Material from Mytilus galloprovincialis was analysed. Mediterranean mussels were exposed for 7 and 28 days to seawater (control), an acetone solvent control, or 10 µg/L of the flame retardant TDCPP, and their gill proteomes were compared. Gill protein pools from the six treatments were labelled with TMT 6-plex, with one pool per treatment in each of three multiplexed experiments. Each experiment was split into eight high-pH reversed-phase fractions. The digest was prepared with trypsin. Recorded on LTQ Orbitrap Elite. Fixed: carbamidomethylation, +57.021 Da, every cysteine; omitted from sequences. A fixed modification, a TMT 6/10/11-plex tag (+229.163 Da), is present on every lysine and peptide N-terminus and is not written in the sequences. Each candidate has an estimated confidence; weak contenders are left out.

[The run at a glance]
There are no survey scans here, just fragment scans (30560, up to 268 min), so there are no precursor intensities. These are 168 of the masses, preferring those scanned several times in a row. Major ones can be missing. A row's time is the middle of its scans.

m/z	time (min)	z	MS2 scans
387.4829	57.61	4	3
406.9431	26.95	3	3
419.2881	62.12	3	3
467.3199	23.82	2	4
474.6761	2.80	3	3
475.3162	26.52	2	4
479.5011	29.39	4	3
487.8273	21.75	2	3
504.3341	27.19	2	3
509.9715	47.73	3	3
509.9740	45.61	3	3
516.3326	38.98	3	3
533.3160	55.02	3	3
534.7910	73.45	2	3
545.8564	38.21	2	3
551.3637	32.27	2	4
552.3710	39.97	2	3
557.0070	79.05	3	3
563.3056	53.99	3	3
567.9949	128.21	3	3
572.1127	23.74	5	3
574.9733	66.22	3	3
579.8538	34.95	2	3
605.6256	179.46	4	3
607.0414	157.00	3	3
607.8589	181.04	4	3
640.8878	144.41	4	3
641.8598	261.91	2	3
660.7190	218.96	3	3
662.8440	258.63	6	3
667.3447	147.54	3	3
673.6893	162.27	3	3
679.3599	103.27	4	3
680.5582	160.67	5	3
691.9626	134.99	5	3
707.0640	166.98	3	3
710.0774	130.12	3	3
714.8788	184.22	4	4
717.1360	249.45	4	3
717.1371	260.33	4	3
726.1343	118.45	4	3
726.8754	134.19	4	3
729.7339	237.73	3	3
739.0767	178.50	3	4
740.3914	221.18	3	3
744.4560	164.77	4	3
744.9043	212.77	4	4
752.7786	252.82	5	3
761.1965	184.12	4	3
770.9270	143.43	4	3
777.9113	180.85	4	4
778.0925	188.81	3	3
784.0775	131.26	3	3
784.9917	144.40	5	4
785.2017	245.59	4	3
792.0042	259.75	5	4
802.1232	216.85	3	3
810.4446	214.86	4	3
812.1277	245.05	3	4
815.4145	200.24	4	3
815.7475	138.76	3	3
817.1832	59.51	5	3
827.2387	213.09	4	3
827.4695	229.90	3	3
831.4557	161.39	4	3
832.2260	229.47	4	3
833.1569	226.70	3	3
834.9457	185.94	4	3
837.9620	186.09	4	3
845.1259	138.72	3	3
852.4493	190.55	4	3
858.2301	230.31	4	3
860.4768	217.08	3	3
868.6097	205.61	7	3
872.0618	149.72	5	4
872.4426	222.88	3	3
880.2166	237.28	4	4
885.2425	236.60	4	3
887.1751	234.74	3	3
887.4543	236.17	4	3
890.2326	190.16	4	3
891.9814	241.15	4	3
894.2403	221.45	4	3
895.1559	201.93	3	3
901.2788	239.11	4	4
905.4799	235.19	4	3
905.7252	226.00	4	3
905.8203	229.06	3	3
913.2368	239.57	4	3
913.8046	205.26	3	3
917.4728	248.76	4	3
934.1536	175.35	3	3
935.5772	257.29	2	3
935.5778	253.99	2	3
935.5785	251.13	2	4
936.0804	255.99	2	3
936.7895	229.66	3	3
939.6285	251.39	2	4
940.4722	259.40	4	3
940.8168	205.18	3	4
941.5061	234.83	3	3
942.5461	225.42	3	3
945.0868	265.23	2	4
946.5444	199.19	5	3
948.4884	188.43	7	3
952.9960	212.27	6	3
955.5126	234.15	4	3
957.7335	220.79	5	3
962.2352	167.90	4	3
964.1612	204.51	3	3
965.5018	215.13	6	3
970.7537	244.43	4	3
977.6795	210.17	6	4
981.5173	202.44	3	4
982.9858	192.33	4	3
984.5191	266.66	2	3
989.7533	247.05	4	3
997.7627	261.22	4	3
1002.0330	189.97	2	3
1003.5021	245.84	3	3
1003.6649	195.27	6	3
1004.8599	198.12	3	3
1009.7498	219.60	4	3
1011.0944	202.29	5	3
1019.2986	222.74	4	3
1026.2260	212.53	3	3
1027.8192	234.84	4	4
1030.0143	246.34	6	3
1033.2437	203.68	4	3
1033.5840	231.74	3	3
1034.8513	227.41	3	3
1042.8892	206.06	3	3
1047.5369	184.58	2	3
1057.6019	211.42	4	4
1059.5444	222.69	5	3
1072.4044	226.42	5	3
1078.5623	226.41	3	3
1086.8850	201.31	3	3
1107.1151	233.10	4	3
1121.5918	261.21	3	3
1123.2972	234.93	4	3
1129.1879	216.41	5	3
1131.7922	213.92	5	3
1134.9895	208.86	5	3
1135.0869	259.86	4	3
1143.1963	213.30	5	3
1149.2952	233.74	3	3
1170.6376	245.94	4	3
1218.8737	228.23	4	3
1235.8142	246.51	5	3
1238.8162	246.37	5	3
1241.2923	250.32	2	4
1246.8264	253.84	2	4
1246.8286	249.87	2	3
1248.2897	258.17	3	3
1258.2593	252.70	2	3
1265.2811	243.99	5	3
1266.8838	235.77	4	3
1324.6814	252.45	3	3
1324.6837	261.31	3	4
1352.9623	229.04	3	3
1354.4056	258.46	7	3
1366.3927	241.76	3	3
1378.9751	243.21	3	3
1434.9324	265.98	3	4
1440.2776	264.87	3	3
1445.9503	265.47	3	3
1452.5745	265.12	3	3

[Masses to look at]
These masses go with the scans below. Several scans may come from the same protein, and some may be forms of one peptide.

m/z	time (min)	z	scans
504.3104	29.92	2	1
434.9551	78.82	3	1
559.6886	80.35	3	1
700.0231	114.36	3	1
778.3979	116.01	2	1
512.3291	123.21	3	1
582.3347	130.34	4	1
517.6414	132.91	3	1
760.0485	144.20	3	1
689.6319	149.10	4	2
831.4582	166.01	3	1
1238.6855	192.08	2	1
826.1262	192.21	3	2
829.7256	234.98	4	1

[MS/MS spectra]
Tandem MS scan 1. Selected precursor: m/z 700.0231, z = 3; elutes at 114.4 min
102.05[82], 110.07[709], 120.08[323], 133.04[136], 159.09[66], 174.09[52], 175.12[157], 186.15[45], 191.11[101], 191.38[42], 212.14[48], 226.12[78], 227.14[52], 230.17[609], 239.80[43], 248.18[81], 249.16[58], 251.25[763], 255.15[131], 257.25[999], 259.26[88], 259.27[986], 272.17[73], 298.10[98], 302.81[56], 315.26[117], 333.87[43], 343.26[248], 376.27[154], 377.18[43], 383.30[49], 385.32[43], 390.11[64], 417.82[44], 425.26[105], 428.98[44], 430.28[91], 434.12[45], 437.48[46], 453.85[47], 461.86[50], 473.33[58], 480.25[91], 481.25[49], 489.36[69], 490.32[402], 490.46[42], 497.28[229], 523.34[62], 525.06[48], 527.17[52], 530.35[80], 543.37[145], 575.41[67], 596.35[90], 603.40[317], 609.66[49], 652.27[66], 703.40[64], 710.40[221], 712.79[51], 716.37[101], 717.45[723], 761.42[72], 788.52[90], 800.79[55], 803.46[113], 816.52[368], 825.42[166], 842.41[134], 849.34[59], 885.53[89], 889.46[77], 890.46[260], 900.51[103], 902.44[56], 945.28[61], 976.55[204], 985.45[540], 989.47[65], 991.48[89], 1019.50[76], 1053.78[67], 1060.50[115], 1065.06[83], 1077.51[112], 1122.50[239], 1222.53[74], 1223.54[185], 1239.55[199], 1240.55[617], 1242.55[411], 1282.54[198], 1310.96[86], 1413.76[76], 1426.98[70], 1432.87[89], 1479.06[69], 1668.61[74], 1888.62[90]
Fragment matches:
175.12	y1
272.17	y2
497.28	y4
596.35	y5
710.40	y6
825.42	y7
985.45	y8
1122.50	y9
1282.54	y10
343.26	b1
490.32	b2
603.40	b3
717.45	b4
816.52	b5
976.55	b6
255.15	y2-17
480.25	y4-17
315.26	a1
575.41	a3
788.52	a5
390.11	int CDN
527.17	int HCDN
110.07	imm H
120.08	imm F
133.04	imm C(cam)
230.17	intact tag
Possible peptides: {"IFINVCHCDNVPQPR": "99%"}
Protein: PIH1 domain-containing protein 1 (MGAL_10B042295, A0A8B6EIV6)

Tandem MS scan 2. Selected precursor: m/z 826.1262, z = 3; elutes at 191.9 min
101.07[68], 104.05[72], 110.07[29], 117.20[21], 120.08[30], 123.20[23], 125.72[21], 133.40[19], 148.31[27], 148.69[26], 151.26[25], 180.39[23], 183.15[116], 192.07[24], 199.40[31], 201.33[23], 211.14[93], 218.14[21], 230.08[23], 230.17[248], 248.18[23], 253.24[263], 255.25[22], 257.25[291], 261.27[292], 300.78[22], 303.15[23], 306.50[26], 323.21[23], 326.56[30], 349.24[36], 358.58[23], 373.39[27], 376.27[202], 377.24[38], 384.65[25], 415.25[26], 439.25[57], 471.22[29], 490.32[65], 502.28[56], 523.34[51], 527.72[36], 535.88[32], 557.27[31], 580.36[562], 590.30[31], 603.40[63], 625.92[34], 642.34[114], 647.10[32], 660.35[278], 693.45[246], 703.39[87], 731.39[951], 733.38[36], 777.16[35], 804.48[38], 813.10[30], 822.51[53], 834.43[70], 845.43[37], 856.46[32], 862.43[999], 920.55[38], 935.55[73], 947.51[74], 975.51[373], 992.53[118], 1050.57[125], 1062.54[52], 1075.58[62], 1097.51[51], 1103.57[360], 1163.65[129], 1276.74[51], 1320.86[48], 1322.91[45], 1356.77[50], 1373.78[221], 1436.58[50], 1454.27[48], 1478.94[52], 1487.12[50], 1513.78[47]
Fragment matches:
376.27	y1
523.34	y2
580.36	y3
693.45	y4
935.55	y6
1050.57	y7
1163.65	y8
1276.74	y9
1373.78	y10
415.25	b3
502.28	b4
660.35	b6
731.39	b7
862.43	b8
975.51	b9
1103.57	b10
804.48	y5-17
1356.77	y10-17
642.34	b6-18
703.39	a7
834.43	a8
947.51	a9
1075.58	a10
183.15	int PL-28
211.14	int PL
230.08	int DN
439.25	int PLLD
471.22	int LDNQ
101.07	imm Q
104.05	imm M
120.08	imm F
230.17	intact tag
Possible peptides: {"AGGSASAMLQPLLDNQIGFK": "99%"}
Protein: Proteasome subunit beta (MGAL_10B001090, A0A8B6C1U6)

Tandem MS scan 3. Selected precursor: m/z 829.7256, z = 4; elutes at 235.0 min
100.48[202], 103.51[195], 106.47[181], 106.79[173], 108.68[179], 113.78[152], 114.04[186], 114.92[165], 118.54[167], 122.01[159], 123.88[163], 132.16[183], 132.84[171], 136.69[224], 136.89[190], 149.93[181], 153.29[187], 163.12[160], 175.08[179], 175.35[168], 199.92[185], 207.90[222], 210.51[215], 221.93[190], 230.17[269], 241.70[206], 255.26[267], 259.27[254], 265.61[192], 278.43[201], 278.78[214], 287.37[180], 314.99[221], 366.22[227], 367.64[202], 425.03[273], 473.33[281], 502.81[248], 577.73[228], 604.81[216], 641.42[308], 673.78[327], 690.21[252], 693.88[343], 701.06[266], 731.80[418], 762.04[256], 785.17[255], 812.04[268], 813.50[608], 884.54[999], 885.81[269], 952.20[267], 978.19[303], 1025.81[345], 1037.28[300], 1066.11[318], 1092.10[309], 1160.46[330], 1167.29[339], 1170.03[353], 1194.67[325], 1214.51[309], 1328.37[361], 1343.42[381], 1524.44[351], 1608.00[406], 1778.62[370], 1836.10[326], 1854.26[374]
Fragment matches:
473.33	y2
641.42	b4
813.50	b6
884.54	b7
230.17	intact tag
Possible peptides: {"INAITAAAEASCLILSVDETVKNPK": "60%"}
Protein: T-complex protein 1 subunit eta (MGAL_10B032682, A0A8B6BET1), if the peptide is right

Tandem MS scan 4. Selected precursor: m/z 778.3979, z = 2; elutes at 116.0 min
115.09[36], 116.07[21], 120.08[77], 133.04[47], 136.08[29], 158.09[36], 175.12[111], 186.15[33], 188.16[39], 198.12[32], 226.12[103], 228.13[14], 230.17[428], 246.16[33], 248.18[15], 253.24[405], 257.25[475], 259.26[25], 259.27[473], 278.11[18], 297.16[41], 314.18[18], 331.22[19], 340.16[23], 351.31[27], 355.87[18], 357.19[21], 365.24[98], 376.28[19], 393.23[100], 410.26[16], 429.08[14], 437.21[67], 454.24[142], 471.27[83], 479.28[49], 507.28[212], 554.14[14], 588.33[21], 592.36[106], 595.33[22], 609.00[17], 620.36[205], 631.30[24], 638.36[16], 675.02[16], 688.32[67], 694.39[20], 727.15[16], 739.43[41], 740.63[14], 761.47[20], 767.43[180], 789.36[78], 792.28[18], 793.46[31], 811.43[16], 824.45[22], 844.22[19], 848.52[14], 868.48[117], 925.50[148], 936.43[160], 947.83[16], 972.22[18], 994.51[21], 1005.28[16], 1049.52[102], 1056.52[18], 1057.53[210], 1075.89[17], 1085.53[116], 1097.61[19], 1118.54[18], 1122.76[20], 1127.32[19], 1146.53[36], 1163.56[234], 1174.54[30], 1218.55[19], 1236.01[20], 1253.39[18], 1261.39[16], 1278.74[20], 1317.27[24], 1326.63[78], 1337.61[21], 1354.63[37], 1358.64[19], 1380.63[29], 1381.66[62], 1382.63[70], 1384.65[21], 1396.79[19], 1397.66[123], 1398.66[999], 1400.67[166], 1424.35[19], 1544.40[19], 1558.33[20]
Fragment matches:
175.12	y1
246.16	y2
471.27	y4
631.30	y5
688.32	y6
789.36	y7
936.43	y8
1049.52	y9
1163.56	y10
393.23	b1
507.28	b2
620.36	b3
767.43	b4
868.48	b5
925.50	b6
1085.53	b7
158.09	y1-17
357.19	y3-17
454.24	y4-17
1146.53	y10-17
365.24	a1
479.28	a2
592.36	a3
739.43	a4
1057.53	a7
297.16	int PQA
120.08	imm F
133.04	imm C(cam)
136.08	imm Y
230.17	intact tag
Possible peptides: {"YNLFTGCPQAR": "99%"}
Protein: T-complex protein 1 subunit eta (MGAL_10B032682, A0A8B6BET1)

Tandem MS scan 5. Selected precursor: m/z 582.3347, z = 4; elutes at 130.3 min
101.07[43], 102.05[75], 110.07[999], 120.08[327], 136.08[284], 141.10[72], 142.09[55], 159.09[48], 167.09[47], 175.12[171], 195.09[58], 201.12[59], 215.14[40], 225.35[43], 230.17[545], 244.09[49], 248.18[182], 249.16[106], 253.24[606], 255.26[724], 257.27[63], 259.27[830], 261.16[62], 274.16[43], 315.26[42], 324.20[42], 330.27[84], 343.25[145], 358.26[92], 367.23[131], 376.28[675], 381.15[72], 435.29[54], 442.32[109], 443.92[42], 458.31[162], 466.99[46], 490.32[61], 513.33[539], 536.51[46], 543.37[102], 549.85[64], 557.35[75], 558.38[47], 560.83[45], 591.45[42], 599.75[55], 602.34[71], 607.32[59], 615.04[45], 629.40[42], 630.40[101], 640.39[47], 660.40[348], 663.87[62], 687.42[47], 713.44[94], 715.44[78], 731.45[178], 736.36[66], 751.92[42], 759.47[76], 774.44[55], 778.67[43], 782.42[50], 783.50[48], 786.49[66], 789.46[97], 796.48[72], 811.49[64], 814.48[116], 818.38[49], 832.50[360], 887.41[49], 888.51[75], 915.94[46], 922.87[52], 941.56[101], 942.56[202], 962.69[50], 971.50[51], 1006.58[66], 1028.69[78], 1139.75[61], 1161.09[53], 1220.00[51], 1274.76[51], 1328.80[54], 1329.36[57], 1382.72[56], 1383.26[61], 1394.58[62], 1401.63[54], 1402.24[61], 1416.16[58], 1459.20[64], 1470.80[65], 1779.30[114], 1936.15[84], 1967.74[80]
Fragment matches:
376.28	y1
513.33	y2
660.40	y3
759.47	y4
888.51	y5
343.25	b1
442.32	b2
543.37	b3
630.40	b4
731.45	b5
832.50	b6
358.26	y1-18
713.44	b5-18
814.48	b6-18
315.26	a1
244.09	int GEG
381.15	int HGEG
102.05	imm E
110.07	imm H
120.08	imm F
230.17	intact tag
Possible peptides: {"LVTSTTHGEGLIEVFHK": "99%"}
Protein: Neurotrypsin (MGAL_10B057849, A0A8B6BJU2)

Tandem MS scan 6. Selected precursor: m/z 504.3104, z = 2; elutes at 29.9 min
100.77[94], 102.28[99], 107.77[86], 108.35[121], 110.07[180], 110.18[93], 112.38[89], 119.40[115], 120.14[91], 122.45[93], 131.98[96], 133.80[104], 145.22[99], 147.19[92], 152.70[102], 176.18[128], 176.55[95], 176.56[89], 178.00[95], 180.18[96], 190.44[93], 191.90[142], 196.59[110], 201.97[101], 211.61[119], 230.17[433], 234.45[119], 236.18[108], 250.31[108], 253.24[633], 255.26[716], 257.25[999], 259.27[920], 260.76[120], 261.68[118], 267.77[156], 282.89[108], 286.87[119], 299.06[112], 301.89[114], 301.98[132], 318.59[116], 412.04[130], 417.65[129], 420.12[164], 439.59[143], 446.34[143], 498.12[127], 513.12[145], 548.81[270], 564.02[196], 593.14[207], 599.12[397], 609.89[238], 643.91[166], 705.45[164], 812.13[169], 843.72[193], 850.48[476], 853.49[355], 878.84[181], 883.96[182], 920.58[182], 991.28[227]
Fragment matches: none made
Possible peptides: none found

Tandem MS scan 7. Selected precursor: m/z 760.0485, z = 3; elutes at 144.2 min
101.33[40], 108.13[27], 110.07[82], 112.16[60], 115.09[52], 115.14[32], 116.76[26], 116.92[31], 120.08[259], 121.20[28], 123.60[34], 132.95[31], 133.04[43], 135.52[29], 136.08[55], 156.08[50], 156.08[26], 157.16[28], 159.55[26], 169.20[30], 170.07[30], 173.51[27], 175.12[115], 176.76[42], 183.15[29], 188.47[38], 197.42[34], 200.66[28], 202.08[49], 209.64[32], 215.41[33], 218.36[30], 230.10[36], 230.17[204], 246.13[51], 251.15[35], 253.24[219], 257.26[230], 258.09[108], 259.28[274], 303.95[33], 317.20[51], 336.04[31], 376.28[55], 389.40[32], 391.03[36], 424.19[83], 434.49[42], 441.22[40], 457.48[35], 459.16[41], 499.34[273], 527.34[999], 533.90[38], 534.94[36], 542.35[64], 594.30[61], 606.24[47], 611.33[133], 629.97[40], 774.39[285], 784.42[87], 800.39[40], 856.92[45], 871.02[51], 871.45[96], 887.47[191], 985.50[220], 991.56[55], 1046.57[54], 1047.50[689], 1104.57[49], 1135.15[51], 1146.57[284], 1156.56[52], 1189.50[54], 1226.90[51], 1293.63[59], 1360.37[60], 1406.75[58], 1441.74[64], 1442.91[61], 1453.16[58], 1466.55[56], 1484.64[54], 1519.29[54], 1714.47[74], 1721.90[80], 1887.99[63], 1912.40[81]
Fragment matches:
175.12	y1
441.22	y3
611.33	y5
774.39	y6
887.47	y7
1047.50	y8
1146.57	y9
1293.63	y10
317.20	b1
527.34	b3
784.42	b5
871.45	b6
985.50	b7
424.19	y3-17
594.30	y5-17
499.34	a3
202.08	int SN
230.10	int PC-28
251.15	int LH
258.09	int PC
459.16	int PCSN
606.24	int PCSNF
110.07	imm H
120.08	imm F
133.04	imm C(cam)
136.08	imm Y
230.17	intact tag
Possible peptides: {"SPIPCSNFVCLYGLHER": "99%"}
Protein: CFAP61 dimerisation domain-containing protein (MGAL_10B078472, A0A8B6FQD9)

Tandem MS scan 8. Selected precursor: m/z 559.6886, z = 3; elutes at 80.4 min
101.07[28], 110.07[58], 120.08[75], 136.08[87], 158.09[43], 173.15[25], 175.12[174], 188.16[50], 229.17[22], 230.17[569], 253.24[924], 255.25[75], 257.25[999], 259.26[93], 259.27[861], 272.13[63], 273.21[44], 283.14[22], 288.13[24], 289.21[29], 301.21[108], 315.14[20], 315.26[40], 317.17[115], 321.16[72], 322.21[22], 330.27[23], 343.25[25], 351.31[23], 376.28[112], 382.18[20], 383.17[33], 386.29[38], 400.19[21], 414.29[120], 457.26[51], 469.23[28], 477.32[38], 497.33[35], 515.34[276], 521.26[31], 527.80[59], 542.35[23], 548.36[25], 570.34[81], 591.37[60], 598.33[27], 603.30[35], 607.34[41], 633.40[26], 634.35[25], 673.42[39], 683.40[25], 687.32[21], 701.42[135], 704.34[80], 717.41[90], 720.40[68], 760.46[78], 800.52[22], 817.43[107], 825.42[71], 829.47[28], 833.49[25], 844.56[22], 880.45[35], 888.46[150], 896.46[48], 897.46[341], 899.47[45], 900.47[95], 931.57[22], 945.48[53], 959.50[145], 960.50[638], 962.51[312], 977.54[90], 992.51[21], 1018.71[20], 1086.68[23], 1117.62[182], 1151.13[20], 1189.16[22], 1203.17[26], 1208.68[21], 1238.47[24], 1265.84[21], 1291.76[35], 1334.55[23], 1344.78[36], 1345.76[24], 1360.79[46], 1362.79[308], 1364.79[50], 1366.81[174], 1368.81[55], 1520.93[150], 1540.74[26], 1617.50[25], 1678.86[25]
Fragment matches:
376.28	y1
477.32	y2
591.37	y3
720.40	y4
833.49	y5
977.54	y7
343.25	b1
844.56	b4
1086.68	b6
315.26	a1
230.17	intact tag
Possible peptides: {"LKGSLENTK": "90%"}
Protein: B box-type domain-containing protein (MGAL_10B070757, A0A8B6FTZ3)

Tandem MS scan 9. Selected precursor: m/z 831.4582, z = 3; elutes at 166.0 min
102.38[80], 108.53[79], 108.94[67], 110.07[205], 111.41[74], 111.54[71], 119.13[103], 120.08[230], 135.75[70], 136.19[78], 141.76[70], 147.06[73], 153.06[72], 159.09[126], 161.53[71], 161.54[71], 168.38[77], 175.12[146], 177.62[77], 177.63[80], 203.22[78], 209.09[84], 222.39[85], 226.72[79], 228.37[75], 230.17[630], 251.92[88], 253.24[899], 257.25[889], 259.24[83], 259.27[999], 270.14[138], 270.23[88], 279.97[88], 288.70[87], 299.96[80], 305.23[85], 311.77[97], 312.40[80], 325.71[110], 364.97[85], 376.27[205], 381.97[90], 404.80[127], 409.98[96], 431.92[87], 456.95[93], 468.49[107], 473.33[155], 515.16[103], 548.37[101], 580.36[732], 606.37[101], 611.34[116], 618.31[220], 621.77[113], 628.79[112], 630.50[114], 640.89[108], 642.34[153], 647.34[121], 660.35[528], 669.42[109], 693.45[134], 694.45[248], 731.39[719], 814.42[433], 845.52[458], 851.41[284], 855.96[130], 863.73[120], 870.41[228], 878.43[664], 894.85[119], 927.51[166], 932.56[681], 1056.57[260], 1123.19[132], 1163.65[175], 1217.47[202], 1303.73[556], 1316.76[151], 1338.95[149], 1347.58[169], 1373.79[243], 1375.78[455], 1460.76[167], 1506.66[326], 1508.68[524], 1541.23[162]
Compared with scan 2, the neutral mass is about 16.00 Da heavier. The peaks in common include that scan's b6, b7, y1, y3, y4 and y10. Moved by the same mass: scan 2's b8 to 878.43.
Fragment matches:
376.27	y1
580.36	y3
693.45	y4
1373.79	y10
660.35	b6
731.39	b7
878.43	b8
642.34	b6-18
814.42	b8-64
927.51	b9-64
120.08	imm F
230.17	intact tag
Possible peptides: {"AGGSASAM[Oxidation]LQPLLDNQIGFK": "90%"}
Protein: Proteasome subunit beta (MGAL_10B001090, A0A8B6C1U6)

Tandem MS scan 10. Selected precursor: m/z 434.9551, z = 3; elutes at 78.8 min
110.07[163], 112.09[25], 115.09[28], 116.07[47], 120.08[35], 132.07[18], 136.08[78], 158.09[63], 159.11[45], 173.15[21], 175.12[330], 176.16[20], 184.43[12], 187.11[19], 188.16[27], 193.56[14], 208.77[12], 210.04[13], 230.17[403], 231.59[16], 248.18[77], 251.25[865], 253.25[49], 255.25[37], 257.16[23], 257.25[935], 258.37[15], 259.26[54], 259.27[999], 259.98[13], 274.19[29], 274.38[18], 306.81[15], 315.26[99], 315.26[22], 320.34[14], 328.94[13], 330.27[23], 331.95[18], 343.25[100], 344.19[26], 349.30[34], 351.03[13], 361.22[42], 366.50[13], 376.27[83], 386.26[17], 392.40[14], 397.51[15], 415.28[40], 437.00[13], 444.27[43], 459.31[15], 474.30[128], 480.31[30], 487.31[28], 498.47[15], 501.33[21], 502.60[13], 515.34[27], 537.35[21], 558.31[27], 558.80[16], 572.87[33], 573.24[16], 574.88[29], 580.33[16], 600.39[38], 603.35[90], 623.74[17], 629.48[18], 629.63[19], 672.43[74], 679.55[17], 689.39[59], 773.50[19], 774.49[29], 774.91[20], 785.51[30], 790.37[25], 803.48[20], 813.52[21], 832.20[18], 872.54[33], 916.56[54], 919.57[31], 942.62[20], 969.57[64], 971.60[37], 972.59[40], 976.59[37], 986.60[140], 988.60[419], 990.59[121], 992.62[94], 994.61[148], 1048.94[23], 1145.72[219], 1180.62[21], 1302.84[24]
Fragment matches:
175.12	y1
274.19	y2
361.22	y3
474.30	y4
603.35	y5
343.25	b1
415.28	b3(2+)
515.34	b5(2+)
158.09	y1-17
257.16	y2-17
344.19	y3-17
315.26	a1
1302.84	precursor
112.09	imm R-17
230.17	intact tag
Possible peptides: {"IKEISVR": "90%"}
Protein: T-complex protein 1 subunit eta (MGAL_10B032682, A0A8B6BET1)

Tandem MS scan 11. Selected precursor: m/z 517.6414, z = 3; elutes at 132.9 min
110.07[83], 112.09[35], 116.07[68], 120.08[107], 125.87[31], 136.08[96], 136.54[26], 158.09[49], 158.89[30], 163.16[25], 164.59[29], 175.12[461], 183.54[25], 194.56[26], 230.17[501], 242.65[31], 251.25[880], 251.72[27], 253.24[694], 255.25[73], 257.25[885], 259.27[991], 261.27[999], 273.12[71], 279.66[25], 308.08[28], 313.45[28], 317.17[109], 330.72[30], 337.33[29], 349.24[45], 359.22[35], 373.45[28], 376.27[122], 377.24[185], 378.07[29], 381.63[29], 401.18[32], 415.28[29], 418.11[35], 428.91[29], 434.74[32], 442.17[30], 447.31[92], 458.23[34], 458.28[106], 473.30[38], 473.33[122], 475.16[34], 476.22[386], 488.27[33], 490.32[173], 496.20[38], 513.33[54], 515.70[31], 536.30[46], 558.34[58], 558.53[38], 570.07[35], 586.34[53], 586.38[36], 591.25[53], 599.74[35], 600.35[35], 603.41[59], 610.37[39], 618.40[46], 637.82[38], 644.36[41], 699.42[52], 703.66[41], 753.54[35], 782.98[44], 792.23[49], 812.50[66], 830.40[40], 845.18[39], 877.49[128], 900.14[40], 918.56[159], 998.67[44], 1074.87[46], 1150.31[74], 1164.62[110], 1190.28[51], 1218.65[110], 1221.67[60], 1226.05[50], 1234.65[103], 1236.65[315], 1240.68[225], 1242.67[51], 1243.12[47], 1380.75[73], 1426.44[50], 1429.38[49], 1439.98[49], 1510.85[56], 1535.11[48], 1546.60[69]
Fragment matches:
175.12	y1
476.22	y3
591.25	y4
377.24	b1
490.32	b2
603.41	b3
158.09	y1-17
273.12	y2-17
349.24	a1
112.09	imm R-17
120.08	imm F
230.17	intact tag
Possible peptides: {"FIIKDWDR": "90%"}
Protein: C2 domain-containing protein (MGAL_10B020793, A0A8B6DMF0)

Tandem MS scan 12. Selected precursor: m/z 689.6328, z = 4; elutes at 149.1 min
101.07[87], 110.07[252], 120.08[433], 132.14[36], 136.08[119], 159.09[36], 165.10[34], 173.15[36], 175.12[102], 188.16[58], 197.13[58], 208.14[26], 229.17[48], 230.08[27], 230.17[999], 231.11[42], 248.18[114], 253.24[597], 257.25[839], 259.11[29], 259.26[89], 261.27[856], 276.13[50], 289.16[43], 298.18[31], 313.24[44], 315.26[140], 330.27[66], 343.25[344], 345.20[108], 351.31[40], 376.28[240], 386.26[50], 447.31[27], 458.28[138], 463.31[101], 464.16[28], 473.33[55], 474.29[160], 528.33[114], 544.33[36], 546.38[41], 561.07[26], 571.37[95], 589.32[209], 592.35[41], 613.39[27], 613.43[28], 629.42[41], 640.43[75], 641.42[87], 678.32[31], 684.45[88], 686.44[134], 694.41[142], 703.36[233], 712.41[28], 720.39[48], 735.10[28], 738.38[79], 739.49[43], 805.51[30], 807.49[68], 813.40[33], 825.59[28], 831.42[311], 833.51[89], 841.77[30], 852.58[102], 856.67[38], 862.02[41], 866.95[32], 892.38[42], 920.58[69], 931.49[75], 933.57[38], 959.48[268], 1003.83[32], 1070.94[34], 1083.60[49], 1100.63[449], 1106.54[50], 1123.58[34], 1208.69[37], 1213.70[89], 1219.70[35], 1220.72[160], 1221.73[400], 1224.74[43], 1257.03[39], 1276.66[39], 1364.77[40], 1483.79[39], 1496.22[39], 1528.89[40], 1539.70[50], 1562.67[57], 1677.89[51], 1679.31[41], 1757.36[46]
Fragment matches:
376.28	y1
463.31	y2
592.35	y3
343.25	b1
474.29	b2
589.32	b3
703.36	b4
831.42	b5
959.48	b6
1106.54	b7
571.37	y6-18(2+)
315.26	a1
931.49	a6
629.42	int SALK
101.07	imm Q
120.08	imm F
230.17	intact tag
Possible peptides: {"LMDNQQFQFGSALKPESK": "99%"}
Protein: Alkylglycerone-phosphate synthase (MGAL_10B028680, A0A8B6D7H3)

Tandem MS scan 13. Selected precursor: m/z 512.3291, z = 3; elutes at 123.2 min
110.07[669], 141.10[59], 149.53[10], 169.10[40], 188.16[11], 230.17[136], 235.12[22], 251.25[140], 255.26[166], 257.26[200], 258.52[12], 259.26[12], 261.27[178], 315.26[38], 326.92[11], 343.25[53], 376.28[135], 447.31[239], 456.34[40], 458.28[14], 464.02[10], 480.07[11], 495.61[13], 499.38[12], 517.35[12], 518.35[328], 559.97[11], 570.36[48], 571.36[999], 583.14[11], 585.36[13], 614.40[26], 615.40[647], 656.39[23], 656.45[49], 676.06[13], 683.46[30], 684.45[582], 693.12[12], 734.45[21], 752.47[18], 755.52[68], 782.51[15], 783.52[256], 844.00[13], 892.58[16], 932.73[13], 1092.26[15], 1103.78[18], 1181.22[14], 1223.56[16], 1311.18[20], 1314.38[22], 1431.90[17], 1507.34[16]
Fragment matches:
376.28	y1
447.31	y2
518.35	y3
615.40	y4
752.47	y5
343.25	b1
456.34	b2
571.36	b3
684.45	b4
783.52	b5
315.26	a1
656.45	a4
755.52	a5
141.10	int PA-28
169.10	int PA
235.12	int HP
110.07	imm H
230.17	intact tag
Possible peptides: {"ILDIVHPAAK": "99%"}
Protein: T-complex protein 1 subunit eta (MGAL_10B032682, A0A8B6BET1)

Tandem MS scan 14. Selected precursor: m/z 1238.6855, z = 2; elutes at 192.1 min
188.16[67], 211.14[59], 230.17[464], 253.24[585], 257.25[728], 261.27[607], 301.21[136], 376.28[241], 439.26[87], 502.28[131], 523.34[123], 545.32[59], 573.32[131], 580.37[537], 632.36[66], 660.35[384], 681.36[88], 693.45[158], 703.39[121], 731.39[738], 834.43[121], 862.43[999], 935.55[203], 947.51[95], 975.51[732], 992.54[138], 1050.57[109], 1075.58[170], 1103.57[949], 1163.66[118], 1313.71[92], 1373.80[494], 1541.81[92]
The same neutral mass as scan 2, in a different charge state and at about the same time. Recurring here: that scan's y1, y2, y3, y4, y6, y7, y8 and y10.
Fragment matches:
376.28	y1
523.34	y2
580.37	y3
693.45	y4
935.55	y6
1050.57	y7
1163.66	y8
1373.80	y10
301.21	b1
502.28	b4
573.32	b5
660.35	b6
731.39	b7
862.43	b8
975.51	b9
1103.57	b10
1313.71	b12
1541.81	b14
545.32	a5
632.36	a6
703.39	a7
834.43	a8
947.51	a9
1075.58	a10
211.14	int PL
439.26	int PLLD
681.36	int PLLDNQ
230.17	intact tag
Possible peptides: {"AGGSASAMLQPLLDNQIGFK": "99%"}
Protein: Proteasome subunit beta (MGAL_10B001090, A0A8B6C1U6)

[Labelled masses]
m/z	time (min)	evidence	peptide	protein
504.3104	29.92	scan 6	no label	-
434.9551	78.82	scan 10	IKEISVR	T-complex protein 1 subunit eta (A0A8B6BET1)
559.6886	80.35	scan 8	LKGSLENTK	B box-type domain-containing protein (A0A8B6FTZ3)
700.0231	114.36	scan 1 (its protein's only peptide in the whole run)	IFINVCHCDNVPQPR	PIH1 domain-containing protein 1 (A0A8B6EIV6) (rests on one peptide)
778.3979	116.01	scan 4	YNLFTGCPQAR	T-complex protein 1 subunit eta (A0A8B6BET1)
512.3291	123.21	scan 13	ILDIVHPAAK	T-complex protein 1 subunit eta (A0A8B6BET1)
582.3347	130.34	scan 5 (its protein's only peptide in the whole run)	LVTSTTHGEGLIEVFHK	Neurotrypsin (A0A8B6BJU2) (rests on one peptide)
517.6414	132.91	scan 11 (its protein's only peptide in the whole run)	FIIKDWDR	C2 domain-containing protein (A0A8B6DMF0) (rests on one peptide)
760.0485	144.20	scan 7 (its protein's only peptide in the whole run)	SPIPCSNFVCLYGLHER	CFAP61 dimerisation domain-containing protein (A0A8B6FQD9) (rests on one peptide)
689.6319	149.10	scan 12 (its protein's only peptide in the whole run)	LMDNQQFQFGSALKPESK	Alkylglycerone-phosphate synthase (A0A8B6D7H3) (rests on one peptide)
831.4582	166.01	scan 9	AGGSASAM[Oxidation]LQPLLDNQIGFK	Proteasome subunit beta (A0A8B6C1U6)
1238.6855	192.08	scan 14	AGGSASAMLQPLLDNQIGFK	Proteasome subunit beta (A0A8B6C1U6)
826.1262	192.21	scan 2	AGGSASAMLQPLLDNQIGFK	Proteasome subunit beta (A0A8B6C1U6)
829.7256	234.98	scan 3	INAITAAAEASCLILSVDETVKNPK (uncertain)	T-complex protein 1 subunit eta (A0A8B6BET1), if the peptide is right

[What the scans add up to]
- Scans 4, 10 and 13: 3 peptides of T-complex protein 1 subunit eta (MGAL_10B032682, A0A8B6BET1). These scans cover residues 74-83, 142-148 and 364-374 of its 549 residues. Scan 3 may belong here too.